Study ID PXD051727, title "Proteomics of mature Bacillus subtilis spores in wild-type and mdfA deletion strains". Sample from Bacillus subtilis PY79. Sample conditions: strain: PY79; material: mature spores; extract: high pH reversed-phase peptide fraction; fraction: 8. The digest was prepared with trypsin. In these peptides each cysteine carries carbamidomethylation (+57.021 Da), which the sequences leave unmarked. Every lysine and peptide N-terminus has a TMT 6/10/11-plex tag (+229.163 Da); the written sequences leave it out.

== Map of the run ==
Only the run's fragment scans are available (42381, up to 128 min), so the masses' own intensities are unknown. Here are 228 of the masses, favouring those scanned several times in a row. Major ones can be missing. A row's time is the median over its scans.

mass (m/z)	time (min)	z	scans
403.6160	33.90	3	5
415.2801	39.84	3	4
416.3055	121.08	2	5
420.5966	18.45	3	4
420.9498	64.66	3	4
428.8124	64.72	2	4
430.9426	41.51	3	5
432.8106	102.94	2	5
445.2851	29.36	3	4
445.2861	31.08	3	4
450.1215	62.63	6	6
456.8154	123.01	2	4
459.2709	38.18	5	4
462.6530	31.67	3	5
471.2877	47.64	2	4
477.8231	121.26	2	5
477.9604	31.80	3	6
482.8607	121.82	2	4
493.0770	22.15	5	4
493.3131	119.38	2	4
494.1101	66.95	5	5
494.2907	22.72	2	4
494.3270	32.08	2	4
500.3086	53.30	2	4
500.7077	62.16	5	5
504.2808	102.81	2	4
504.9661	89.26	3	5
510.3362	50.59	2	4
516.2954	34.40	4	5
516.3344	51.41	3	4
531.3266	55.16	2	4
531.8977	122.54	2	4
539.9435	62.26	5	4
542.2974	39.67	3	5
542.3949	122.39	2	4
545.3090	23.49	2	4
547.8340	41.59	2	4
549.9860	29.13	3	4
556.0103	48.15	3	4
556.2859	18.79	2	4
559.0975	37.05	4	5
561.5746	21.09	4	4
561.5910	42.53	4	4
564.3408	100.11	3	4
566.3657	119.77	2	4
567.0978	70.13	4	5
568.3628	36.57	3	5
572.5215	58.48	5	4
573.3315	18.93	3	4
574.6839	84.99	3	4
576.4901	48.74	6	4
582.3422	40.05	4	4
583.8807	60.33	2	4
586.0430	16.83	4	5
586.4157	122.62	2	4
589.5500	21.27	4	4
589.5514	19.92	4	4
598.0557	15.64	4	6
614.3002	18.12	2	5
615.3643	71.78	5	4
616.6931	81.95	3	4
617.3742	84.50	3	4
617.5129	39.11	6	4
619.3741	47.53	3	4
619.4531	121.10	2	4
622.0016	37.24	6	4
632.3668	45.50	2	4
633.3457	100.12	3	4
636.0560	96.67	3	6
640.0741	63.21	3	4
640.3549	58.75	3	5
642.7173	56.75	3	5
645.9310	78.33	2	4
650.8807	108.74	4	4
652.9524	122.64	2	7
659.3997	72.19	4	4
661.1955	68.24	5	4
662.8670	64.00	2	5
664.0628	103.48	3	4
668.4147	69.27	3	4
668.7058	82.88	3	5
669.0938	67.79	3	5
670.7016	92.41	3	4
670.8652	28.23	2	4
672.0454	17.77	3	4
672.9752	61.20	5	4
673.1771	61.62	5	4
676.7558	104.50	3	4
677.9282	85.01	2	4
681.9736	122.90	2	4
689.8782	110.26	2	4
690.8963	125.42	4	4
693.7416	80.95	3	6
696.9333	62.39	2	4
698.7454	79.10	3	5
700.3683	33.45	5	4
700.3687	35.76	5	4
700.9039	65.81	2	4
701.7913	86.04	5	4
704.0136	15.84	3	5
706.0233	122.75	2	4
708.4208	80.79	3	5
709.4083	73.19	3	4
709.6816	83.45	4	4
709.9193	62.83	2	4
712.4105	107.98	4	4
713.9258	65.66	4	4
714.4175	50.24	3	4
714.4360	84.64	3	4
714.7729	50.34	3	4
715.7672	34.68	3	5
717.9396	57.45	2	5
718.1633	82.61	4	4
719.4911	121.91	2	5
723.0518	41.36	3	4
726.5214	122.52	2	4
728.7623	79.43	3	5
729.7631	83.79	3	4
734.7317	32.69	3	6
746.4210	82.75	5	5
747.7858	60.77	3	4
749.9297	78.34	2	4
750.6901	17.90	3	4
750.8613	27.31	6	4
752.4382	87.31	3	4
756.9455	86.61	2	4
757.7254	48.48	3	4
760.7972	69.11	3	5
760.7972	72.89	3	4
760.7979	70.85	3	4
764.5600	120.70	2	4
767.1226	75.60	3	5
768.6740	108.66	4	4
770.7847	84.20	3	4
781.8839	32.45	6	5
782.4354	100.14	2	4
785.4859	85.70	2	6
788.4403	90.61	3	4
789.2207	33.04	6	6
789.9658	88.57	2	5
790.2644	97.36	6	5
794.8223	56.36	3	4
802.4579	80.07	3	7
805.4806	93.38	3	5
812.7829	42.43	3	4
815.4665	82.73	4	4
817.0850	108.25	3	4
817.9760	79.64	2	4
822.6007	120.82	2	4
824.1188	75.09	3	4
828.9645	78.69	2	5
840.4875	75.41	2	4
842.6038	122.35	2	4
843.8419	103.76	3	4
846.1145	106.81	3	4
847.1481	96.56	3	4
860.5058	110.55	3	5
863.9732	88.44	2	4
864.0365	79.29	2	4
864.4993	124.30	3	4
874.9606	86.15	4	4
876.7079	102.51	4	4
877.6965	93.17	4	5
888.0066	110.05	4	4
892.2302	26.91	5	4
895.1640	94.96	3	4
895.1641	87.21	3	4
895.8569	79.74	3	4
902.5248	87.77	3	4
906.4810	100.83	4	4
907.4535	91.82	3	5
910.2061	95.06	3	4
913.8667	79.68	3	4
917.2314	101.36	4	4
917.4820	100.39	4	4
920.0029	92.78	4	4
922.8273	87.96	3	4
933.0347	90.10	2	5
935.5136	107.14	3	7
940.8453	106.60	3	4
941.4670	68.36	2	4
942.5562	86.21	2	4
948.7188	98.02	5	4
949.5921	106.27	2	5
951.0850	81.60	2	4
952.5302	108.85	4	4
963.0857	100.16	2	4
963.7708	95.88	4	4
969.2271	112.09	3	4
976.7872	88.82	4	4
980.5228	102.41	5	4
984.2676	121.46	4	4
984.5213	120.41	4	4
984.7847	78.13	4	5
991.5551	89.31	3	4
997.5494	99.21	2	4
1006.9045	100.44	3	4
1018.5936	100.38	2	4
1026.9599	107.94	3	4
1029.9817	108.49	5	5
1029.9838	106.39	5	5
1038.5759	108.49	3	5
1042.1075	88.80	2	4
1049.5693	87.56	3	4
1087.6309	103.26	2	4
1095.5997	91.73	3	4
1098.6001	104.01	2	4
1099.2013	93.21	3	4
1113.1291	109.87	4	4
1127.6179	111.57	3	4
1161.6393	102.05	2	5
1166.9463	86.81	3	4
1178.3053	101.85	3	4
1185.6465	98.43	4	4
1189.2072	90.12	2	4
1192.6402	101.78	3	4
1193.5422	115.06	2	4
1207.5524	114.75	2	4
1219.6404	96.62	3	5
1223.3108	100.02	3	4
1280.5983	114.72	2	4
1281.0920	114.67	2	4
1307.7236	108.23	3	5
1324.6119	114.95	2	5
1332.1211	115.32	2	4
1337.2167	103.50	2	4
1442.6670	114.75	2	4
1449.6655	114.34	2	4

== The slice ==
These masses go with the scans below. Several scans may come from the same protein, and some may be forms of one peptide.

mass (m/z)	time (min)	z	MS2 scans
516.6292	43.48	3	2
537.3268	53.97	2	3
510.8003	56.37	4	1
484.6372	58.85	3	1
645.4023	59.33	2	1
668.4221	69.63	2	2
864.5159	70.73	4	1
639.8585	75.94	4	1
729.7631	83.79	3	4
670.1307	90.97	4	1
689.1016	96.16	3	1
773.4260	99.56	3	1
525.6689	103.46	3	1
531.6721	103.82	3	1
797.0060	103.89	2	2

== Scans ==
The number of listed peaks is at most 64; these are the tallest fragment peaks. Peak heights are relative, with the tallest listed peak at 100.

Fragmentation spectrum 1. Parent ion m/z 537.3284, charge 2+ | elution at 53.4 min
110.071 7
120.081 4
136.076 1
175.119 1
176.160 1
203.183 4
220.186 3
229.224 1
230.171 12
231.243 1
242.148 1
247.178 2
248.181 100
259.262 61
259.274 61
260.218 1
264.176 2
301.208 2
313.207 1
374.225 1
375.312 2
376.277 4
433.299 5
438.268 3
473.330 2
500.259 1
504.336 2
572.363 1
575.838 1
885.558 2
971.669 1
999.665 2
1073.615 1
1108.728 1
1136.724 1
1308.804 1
Fragment ions: none
Candidate sequences: not identified

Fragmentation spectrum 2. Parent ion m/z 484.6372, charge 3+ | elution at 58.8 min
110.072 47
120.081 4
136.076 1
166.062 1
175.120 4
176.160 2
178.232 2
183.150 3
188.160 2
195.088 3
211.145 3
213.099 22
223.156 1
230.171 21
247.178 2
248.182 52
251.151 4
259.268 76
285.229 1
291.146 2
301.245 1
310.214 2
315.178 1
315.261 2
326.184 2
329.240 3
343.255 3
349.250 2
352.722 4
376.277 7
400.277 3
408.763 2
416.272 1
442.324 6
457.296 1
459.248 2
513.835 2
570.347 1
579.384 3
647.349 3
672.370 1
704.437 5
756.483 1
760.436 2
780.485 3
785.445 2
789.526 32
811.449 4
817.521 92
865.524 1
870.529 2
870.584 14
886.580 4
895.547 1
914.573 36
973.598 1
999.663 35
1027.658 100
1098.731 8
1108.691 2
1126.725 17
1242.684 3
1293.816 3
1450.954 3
Fragment ions: none
Candidate sequences: unassigned

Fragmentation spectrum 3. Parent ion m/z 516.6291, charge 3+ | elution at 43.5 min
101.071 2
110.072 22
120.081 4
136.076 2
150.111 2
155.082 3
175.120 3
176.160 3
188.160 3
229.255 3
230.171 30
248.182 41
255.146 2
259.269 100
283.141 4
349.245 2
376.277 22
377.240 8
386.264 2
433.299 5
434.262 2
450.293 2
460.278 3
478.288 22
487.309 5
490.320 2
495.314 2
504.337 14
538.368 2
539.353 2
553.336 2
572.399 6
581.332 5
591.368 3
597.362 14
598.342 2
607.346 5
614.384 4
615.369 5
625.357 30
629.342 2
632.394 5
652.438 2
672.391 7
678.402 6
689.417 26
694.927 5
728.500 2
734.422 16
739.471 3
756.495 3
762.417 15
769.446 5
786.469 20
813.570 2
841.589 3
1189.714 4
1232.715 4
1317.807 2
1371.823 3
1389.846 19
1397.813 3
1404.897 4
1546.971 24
Fragment ions: imm(Q) = 101.071; imm(H) = 110.072; imm(F) = 120.081; PG internal = 155.082; cleaved tag = 230.171; PGQ internal = 283.141; a1 = 349.245; y1 = 376.277; b1 = 377.240; a2 = 450.293; b2-H2O = 460.278; b2 = 478.288; y2-NH3 = 487.309; y2 = 504.337; a3 = 597.362; b3-H2O = 607.346; y3-H2O = 614.384; y3-NH3 = 615.369; b3 = 625.357; y3 = 632.394; y4-NH3 = 672.391; y4 = 689.417; a4 = 734.422; b4 = 762.417; y5-NH3 = 769.446; y5 = 786.469
Candidate sequences:
#1 FTFHPGQQK, 0.99

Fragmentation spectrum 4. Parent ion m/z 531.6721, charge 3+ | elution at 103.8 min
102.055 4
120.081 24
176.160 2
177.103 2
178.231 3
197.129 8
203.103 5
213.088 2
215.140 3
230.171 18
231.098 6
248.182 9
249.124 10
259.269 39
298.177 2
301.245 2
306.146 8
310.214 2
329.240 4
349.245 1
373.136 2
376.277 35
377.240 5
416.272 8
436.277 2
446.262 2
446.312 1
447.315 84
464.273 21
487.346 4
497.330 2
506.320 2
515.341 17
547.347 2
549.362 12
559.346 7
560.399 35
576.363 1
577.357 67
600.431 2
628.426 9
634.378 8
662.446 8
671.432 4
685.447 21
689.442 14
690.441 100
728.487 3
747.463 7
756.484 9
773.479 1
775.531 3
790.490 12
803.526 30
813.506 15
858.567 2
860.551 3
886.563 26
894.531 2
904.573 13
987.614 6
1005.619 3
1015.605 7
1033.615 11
Fragment ions: imm(E) = 102.055; imm(F) = 120.081; LT-H2O internal = 197.129; TE-CO internal = 203.103; TE-H2O internal = 213.088; LT internal = 215.140; cleaved tag = 230.171; TE internal = 231.098; a1 = 349.245; y1 = 376.277; b1 = 377.240; a2 = 436.277; b2-H2O = 446.262; y2 = 447.315; b2 = 464.273; a3 = 549.362; b3-H2O = 559.346; y3 = 560.399; b3 = 577.357; a4 = 662.446; y4-H2O = 671.432; y4 = 689.442; b4 = 690.441; a5 = 775.531; y5 = 790.490; b5 = 803.526; b6-H2O = 886.563; b6 = 904.573; a7 = 1005.619; b7-H2O = 1015.605; b7 = 1033.615
Candidate sequences:
#1 FSLLLTEIAK, 0.99

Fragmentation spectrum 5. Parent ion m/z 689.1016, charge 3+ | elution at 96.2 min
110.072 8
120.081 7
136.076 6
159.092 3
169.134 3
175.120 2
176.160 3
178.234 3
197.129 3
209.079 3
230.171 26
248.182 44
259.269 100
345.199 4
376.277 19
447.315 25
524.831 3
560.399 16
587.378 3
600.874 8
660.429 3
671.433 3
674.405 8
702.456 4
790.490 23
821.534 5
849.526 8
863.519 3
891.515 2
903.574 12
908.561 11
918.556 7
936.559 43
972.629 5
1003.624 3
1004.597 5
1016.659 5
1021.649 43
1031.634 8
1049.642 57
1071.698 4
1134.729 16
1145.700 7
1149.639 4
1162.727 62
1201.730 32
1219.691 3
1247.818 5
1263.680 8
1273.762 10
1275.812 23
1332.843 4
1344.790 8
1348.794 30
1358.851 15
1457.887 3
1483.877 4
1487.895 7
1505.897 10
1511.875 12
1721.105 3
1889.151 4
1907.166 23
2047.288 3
Compared with scan 4, this peptide measures about 472.29 Da heavier. Shared peaks include scan 4's y1, y2, y3 and y5. Shifted by that mass: that scan's b1 to 849.526 (b3 here), b2 to 936.559 (b4 here), b3 to 1049.642 (b5 here), b4 to 1162.727 (b6 here), b5 to 1275.812 (b7 here).
Fragment ions: imm(F) = 120.081; cleaved tag = 230.171; b1 = 345.199; y1 = 376.277; y2 = 447.315; y3 = 560.399; y4-H2O = 671.433; b2 = 702.456; y5 = 790.490; a3 = 821.534; b3 = 849.526; y6 = 903.574; a4 = 908.561; b4-H2O = 918.556; b4 = 936.559; y7 = 1016.659; a5 = 1021.649; b5-H2O = 1031.634; b5 = 1049.642; a6 = 1134.729; b6-NH3 = 1145.700; b6 = 1162.727; a7 = 1247.818; b7 = 1275.812; b8-H2O = 1358.851; b9-H2O = 1487.895; b9 = 1505.897; y11 = 1721.105
Candidate sequences:
#1 DKFSLLLTEIAK, 0.99

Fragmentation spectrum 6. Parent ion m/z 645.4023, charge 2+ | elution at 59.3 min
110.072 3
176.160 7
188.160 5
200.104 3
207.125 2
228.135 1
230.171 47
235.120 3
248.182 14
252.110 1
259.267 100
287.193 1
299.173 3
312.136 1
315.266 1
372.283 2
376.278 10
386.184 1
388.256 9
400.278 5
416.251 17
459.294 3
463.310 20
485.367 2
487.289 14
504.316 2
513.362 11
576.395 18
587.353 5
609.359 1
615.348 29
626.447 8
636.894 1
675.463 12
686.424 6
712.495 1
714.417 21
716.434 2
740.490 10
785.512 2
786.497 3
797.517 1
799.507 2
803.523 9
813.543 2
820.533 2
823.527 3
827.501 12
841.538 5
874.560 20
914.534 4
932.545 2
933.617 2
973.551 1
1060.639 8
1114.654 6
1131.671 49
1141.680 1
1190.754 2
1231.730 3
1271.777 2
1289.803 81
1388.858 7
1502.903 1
Fragment ions: cleaved tag = 230.171; AQV internal = 299.173; y1 = 376.278; a1 = 388.256; b1 = 416.251; a2 = 459.294; y2 = 463.310; b2 = 487.289; y3 = 576.395; a3 = 587.353; b3 = 615.348; parent-NH3²⁺ = 636.894; y4 = 675.463; a4 = 686.424; b4 = 714.417; y5-H2O = 785.512; y5-NH3 = 786.497; a5 = 799.507; y5 = 803.523; b5 = 827.501; y6 = 874.560; b6 = 914.534; parent = 1289.803
Candidate sequences:
#1 WAQVISK, 0.99

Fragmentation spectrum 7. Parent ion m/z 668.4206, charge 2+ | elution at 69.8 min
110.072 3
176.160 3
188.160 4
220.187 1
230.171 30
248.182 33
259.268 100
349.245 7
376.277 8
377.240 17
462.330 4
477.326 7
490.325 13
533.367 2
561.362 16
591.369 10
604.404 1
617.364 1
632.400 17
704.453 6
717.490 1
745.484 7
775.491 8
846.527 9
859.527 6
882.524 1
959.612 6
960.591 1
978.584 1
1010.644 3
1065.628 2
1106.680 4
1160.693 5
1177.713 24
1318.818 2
Fragment ions: cleaved tag = 230.171; a1 = 349.245; y1 = 376.277; b1 = 377.240; a2 = 462.330; y2 = 477.326; b2 = 490.325; a3 = 533.367; b3 = 561.362; y3 = 591.369; a4 = 604.404; b4 = 632.400; y4 = 704.453; a5 = 717.490; b5 = 745.484; y5 = 775.491; y6 = 846.527; b6 = 859.527; y7 = 959.612
Candidate sequences:
#1 FLAALNTK, 0.99

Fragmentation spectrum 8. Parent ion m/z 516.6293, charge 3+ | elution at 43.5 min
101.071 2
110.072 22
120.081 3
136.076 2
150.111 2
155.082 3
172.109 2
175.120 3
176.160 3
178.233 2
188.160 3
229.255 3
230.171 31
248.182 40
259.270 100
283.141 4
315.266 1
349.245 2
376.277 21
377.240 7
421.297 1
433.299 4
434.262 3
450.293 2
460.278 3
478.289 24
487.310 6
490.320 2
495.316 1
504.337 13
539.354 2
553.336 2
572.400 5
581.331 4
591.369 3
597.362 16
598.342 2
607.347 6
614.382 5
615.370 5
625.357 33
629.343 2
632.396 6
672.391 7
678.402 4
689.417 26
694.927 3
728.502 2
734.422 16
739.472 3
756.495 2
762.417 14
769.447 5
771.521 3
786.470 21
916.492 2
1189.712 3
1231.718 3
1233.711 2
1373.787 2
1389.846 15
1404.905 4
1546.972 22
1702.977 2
Same precursor as scan 3 and at about the same time. Recurring here: scan 3's b2, b3, b4, y1, y2, y3, y4 and y5.
Fragment ions: imm(Q) = 101.071; imm(H) = 110.072; imm(F) = 120.081; PG internal = 155.082; cleaved tag = 230.171; PGQ internal = 283.141; a1 = 349.245; y1 = 376.277; b1 = 377.240; a2 = 450.293; b2-H2O = 460.278; b2 = 478.289; y2-NH3 = 487.310; y2 = 504.337; a3 = 597.362; b3-H2O = 607.347; y3-H2O = 614.382; y3-NH3 = 615.370; b3 = 625.357; y3 = 632.396; y4-NH3 = 672.391; y4 = 689.417; a4 = 734.422; b4 = 762.417; y5-NH3 = 769.447; y5 = 786.470; b6 = 916.492
Candidate sequences:
#1 FTFHPGQQK, 0.99

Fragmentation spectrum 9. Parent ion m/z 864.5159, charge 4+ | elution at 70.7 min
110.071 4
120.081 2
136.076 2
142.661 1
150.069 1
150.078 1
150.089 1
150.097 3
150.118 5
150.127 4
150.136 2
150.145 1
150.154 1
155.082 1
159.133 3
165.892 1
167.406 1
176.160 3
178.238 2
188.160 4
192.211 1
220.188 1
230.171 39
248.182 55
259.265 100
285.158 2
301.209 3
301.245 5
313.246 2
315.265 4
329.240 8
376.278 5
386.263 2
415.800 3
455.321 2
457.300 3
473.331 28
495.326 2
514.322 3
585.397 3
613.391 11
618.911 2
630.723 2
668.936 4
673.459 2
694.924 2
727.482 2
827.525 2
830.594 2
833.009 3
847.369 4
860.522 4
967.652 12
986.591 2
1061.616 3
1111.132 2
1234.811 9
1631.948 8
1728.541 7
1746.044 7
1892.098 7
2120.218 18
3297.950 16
Fragment ions: none
Candidate sequences: none found

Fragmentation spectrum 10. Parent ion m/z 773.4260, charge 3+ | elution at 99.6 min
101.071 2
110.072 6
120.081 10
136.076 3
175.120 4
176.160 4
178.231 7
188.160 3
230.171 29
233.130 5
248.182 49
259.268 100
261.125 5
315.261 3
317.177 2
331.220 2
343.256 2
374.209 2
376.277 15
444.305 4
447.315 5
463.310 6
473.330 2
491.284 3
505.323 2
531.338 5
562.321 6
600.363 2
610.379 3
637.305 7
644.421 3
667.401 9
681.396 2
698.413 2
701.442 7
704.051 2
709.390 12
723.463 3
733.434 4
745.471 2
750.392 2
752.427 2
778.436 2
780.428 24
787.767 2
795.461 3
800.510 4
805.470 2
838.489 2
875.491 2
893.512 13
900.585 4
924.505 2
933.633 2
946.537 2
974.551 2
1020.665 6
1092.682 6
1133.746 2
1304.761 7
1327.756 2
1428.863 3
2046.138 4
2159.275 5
Fragment ions: imm(Q) = 101.071; imm(F) = 120.081; imm(Y) = 136.076; cleaved tag = 230.171; IPY internal = 374.209; y1 = 376.277; y2 = 463.310; b2 = 491.284; b3 = 562.321; y3 = 610.379; y4 = 667.401; a4 = 681.396; b4 = 709.390; y5-NH3 = 778.436; b5 = 780.428; y5 = 795.461; b6 = 893.512; y6 = 924.505
Candidate sequences:
#1 NFAFAIPYLQEQGFSK, 0.99

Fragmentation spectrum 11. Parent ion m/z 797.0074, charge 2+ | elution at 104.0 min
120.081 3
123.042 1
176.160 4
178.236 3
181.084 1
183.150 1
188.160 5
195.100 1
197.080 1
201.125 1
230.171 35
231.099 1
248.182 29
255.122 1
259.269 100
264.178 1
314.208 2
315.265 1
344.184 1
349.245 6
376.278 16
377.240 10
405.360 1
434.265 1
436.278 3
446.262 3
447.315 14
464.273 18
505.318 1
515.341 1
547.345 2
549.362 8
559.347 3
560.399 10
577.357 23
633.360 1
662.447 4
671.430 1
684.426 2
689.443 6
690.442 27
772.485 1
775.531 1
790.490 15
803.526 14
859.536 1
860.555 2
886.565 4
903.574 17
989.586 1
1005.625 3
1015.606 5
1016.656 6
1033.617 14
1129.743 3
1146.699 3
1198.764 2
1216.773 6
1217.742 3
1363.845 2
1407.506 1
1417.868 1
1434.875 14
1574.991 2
Same neutral mass as scan 4, at another charge and at about the same time. Recurring here: scan 4's b4, b5, b7, y1, y2, y3, y4 and y5.
Fragment ions: imm(F) = 120.081; SL internal = 201.125; cleaved tag = 230.171; TE internal = 231.099; SLL internal = 314.208; LTE internal = 344.184; a1 = 349.245; y1 = 376.278; b1 = 377.240; a2 = 436.278; b2-H2O = 446.262; y2 = 447.315; b2 = 464.273; a3 = 549.362; b3-H2O = 559.347; y3 = 560.399; b3 = 577.357; a4 = 662.447; y4-H2O = 671.430; y4 = 689.443; b4 = 690.442; y5-H2O = 772.485; a5 = 775.531; y5 = 790.490; b5 = 803.526; b6-H2O = 886.565; y6 = 903.574; a7 = 1005.625; b7-H2O = 1015.606; y7 = 1016.656; b7 = 1033.617; y8 = 1129.743; b8 = 1146.699; y9-H2O = 1198.764; y9 = 1216.773; b9 = 1217.742
Candidate sequences:
#1 FSLLLTEIAK, 0.99

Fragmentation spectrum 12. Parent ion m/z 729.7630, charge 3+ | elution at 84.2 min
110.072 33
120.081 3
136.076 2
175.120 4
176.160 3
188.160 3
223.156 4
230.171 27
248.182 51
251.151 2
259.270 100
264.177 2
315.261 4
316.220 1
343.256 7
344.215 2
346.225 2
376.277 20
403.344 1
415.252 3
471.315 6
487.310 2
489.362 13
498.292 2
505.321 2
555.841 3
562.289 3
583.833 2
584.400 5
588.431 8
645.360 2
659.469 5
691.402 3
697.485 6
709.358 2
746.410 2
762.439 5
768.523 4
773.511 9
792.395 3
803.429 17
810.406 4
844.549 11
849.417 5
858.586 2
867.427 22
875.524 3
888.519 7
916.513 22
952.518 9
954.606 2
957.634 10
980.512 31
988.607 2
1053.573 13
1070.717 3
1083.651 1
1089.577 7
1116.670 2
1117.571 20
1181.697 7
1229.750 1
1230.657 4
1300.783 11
Fragment ions: imm(H) = 110.072; imm(F) = 120.081; cleaved tag = 230.171; a1 = 316.220; b1 = 344.215; y1 = 376.277; b2 = 415.252; y2 = 489.362; b3-CH4SO = 498.292; b3 = 562.289; y3 = 588.431; b4-CH4SO = 645.360; y4 = 659.469; b4 = 709.358; b5-CH4SO = 746.410; y5 = 773.511; b5-H2O = 792.395; b6-CH4SO = 803.429; b5 = 810.406; y6 = 844.549; b6-H2O = 849.417; b6 = 867.427; b7-CH4SO = 916.513; a7 = 952.518; y7 = 957.634; b7 = 980.512; b8-CH4SO = 1053.573; y8 = 1070.717; a8 = 1089.577; b8 = 1117.571; b9 = 1230.657
Candidate sequences:
#1 NAM[Oxidation]FTGIHILANAVLK, 0.99

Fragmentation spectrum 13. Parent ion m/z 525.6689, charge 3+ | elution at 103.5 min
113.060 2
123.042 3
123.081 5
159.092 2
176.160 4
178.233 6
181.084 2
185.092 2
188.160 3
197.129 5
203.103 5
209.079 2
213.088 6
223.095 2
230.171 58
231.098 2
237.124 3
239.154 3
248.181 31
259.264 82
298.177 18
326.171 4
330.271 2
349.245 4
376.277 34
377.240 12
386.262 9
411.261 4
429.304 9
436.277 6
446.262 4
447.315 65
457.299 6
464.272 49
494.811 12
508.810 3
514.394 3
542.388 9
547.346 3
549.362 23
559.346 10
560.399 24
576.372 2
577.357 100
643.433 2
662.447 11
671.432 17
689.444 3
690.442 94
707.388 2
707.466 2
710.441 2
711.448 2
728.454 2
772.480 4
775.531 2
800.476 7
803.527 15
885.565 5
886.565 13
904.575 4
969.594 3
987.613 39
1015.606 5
Compared with scan 4, the neutral mass is about 18.01 Da lighter. The peaks in common include that scan's b2, b3, b4, b5, y1, y2, y3 and y4. Shifted by that mass: that scan's b6 to 886.565, b7 to 1015.606, y5 to 772.480.
Fragment ions: T[Dehydrated]E-CO internal = 185.092; LT[Dehydrated] internal = 197.129; T[Dehydrated]E internal = 213.088; cleaved tag = 230.171; LT[Dehydrated]E internal = 326.171; a1 = 349.245; y1 = 376.277; b1 = 377.240; y2-H2O = 429.304; a2 = 436.277; b2-H2O = 446.262; y2 = 447.315; b2 = 464.272; y3-H2O = 542.388; a3 = 549.362; b3-H2O = 559.346; y3 = 560.399; b3 = 577.357; a4 = 662.447; y4-H2O = 671.432; y4 = 689.444; b4 = 690.442; y5 = 772.480; a5 = 775.531; b5 = 803.527; y6 = 885.565; b6 = 886.565; a7 = 987.613; b7 = 1015.606
Candidate sequences:
#1 FSLLLT[Dehydrated]EIAK, 0.55
#2 FSLLLTE[Dehydrated]IAK, 0.35

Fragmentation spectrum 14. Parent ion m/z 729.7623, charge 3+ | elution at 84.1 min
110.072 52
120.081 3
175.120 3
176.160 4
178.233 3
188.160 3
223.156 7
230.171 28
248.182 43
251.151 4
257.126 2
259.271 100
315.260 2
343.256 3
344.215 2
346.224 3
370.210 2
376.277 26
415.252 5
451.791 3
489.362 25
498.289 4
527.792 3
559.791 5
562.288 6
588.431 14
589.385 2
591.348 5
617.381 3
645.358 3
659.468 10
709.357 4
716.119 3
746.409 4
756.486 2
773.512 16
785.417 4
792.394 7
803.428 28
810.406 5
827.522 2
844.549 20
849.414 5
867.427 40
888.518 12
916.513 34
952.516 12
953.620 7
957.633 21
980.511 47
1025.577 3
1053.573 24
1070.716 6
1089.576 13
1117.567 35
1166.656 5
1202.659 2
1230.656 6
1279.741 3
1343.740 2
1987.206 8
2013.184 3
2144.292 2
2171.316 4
Same precursor as scan 12 and at about the same time. The peaks in common include that scan's y1, y2, y3, y4, y5, y6, y7 and y8.
Fragment ions: imm(H) = 110.072; imm(F) = 120.081; IH-CO internal = 223.156; cleaved tag = 230.171; IH internal = 251.151; ANA internal = 257.126; b1 = 344.215; LANA internal = 370.210; y1 = 376.277; b2 = 415.252; y2 = 489.362; b3-CH4SO = 498.289; b3 = 562.288; y3 = 588.431; b4-CH4SO = 645.358; y4 = 659.468; b4 = 709.357; b5-CH4SO = 746.409; y5-NH3 = 756.486; y5 = 773.512; b5-H2O = 792.394; b6-CH4SO = 803.428; b5 = 810.406; y6-NH3 = 827.522; y6 = 844.549; b6-H2O = 849.414; b6 = 867.427; b7-CH4SO = 916.513; a7 = 952.516; y7 = 957.633; b7 = 980.511; b8-CH4SO = 1053.573; y8 = 1070.716; a8 = 1089.576; b8 = 1117.567; b9-CH4SO = 1166.656; a9 = 1202.659; b9 = 1230.656; b10-CH4SO = 1279.741; b10 = 1343.740
Candidate sequences:
#1 NAM[Oxidation]FTGIHILANAVLK, 0.99

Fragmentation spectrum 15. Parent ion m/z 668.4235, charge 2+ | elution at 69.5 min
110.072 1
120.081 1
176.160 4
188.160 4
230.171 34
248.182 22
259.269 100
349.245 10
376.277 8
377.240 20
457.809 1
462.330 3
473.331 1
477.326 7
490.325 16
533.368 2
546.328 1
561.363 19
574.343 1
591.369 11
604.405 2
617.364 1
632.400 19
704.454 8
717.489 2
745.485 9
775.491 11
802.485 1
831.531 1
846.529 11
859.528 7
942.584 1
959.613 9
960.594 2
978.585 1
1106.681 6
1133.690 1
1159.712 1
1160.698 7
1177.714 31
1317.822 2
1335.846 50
The same precursor as scan 7 and at about the same time. Shared peaks include that scan's b6, y1, y2, y3, y4, y5, y6 and y7.
Fragment ions: imm(F) = 120.081; cleaved tag = 230.171; a1 = 349.245; y1 = 376.277; b1 = 377.240; a2 = 462.330; y2 = 477.326; b2 = 490.325; a3 = 533.368; b3 = 561.363; y3-NH3 = 574.343; y3 = 591.369; a4 = 604.405; b4 = 632.400; y4 = 704.454; a5 = 717.489; b5 = 745.485; y5 = 775.491; a6 = 831.531; y6 = 846.529; b6 = 859.528; y7-NH3 = 942.584; y7 = 959.613; parent = 1335.846
Candidate sequences:
#1 FLAALNTK, 0.99

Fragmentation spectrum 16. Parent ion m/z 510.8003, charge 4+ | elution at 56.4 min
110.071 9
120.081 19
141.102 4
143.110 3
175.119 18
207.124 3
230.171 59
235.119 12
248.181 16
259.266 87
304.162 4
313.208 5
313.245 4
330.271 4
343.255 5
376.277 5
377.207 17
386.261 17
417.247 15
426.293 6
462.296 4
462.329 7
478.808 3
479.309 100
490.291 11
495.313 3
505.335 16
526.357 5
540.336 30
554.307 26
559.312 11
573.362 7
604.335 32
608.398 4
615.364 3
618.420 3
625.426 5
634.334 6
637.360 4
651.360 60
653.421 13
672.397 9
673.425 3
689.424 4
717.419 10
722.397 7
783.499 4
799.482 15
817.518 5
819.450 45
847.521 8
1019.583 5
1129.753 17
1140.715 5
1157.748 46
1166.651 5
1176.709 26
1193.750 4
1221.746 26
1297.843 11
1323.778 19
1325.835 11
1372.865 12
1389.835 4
Fragment ions: imm(H) = 110.071; imm(F) = 120.081; y1 = 175.119; cleaved tag = 230.171; y2 = 304.162; b1 = 377.207; y3 = 417.247; b2-CH4SO = 426.293; a2 = 462.296; b2 = 490.291; KPA internal = 526.357; b3-CH4SO = 540.336; y4 = 554.307; b3 = 604.335; IFK internal = 618.420; y5-NH3 = 634.334; y5 = 651.360; b4-CH4SO = 653.421; FKPA internal = 673.425; a4 = 689.424; b4 = 717.419; y6 = 722.397; y7 = 819.450; b6-CH4SO = 1157.748; y8 = 1176.709; a6 = 1193.750; b6 = 1221.746; y9 = 1323.778; b8-CH4SO = 1325.835; b8 = 1389.835
Candidate sequences:
#1 M[Oxidation]LNIFKPAPHIER, 0.99

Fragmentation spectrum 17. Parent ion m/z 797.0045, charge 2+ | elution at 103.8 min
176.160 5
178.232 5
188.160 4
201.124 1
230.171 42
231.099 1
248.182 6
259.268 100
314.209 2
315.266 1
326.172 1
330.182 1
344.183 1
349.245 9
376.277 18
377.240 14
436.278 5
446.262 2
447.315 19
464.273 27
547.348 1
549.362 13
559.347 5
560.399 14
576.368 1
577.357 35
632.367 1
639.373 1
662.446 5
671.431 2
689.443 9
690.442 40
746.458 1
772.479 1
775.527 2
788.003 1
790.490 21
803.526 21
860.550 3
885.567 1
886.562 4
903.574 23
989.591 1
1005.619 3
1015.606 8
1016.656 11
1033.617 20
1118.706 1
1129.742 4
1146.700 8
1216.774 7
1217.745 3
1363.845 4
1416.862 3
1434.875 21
The same neutral mass as scan 4, in a different charge state and at about the same time. The peaks in common include that scan's b4, b5, b7, y1, y2, y3, y4 and y5.
Fragment ions: SL internal = 201.124; cleaved tag = 230.171; TE internal = 231.099; SLL internal = 314.209; LTE-H2O internal = 326.172; LTE internal = 344.183; a1 = 349.245; y1 = 376.277; b1 = 377.240; a2 = 436.278; b2-H2O = 446.262; y2 = 447.315; b2 = 464.273; a3 = 549.362; b3-H2O = 559.347; y3 = 560.399; b3 = 577.357; a4 = 662.446; y4-H2O = 671.431; y4 = 689.443; b4 = 690.442; y5-H2O = 772.479; a5 = 775.527; parent-H2O²⁺ = 788.003; y5 = 790.490; b5 = 803.526; y6-H2O = 885.567; b6-H2O = 886.562; y6 = 903.574; a7 = 1005.619; b7-H2O = 1015.606; y7 = 1016.656; b7 = 1033.617; a8 = 1118.706; y8 = 1129.742; b8 = 1146.700; y9 = 1216.774; b9 = 1217.745
Candidate sequences:
#1 FSLLLTEIAK, 0.99

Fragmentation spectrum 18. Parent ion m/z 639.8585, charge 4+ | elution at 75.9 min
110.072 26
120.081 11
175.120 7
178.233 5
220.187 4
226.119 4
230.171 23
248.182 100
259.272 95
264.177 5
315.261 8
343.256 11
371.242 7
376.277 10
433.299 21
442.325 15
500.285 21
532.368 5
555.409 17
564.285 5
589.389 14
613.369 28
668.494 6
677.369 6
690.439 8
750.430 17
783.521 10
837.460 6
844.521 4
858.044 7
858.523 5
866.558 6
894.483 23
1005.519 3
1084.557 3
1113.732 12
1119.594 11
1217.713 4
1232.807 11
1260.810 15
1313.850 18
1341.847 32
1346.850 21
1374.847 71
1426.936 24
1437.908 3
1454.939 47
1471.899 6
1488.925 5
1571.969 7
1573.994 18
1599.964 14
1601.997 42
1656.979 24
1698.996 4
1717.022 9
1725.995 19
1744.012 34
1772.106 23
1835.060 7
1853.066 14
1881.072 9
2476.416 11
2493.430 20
Fragment ions: none
Candidate sequences: no reliable match

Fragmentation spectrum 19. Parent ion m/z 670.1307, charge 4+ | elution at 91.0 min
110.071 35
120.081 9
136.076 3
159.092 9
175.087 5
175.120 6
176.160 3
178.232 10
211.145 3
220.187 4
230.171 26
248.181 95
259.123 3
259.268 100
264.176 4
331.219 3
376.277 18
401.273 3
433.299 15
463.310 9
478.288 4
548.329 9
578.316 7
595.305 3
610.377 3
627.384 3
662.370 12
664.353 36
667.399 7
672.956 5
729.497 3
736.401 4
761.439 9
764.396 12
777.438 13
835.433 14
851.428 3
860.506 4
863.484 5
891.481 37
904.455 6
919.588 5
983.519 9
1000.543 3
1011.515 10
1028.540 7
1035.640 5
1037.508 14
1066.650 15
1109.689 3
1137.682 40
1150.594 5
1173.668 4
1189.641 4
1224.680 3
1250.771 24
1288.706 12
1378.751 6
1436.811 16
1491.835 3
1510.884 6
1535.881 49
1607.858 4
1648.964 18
Fragment ions: imm(F) = 120.081; imm(Y) = 136.076; cleaved tag = 230.171; y1 = 376.277; y2 = 463.310; y3 = 610.377; y4 = 667.399; b4 = 919.588; b5 = 1066.650; a6 = 1109.689; b6 = 1137.682; b7 = 1250.771; b9 = 1510.884
Candidate sequences:
#1 KNFAFAIPYLQ[Deamidated]EQGFSK at M+1, 0.45
#2 KNFAFAIPYLQEQGFSK at M+2, 0.20
#3 KNFAFAIPYLQEQ[Deamidated]GFSK at M+1, 0.20

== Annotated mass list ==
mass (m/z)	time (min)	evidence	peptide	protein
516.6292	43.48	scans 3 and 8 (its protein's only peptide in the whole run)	FTFHPGQQK	ylaI (rests on one peptide)
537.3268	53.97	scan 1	unknown	-
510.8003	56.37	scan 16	M[Oxidation]LNIFKPAPHIER	glpT
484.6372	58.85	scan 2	unknown	-
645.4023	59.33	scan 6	WAQVISK	yhdL
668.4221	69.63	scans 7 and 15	FLAALNTK	yhdL
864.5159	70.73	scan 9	unknown	-
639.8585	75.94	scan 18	unknown	-
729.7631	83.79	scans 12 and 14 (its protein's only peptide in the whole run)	NAM[Oxidation]FTGIHILANAVLK	amhX (rests on one peptide)
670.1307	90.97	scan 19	KNFAFAIPYLQ[Deamidated]EQGFSK at M+1 (uncertain)	glpT
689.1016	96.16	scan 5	DKFSLLLTEIAK	ykaA
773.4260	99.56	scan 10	NFAFAIPYLQEQGFSK	glpT
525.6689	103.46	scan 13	FSLLLT[Dehydrated]EIAK (site uncertain)	ykaA
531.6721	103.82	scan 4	FSLLLTEIAK	ykaA
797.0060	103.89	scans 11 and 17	FSLLLTEIAK	ykaA

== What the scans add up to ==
- Scans 4, 5, 11, 13 and 17: 2 peptides of UPF0111 protein YkaA (ykaA, O34454). These scans cover residues 7-18 of its 205 residues.
- Scans 6, 7 and 15: 2 peptides of Probable anti-sigma-M factor YhdL (yhdL, O07581). These scans cover residues 270-277 and 298-304 of its 358 residues.
- Scans 10, 16 and 19: 3 peptides of Glycerol-3-phosphate transporter (glpT, P37948). These scans cover residues 1-13 and 46-62 of its 444 residues.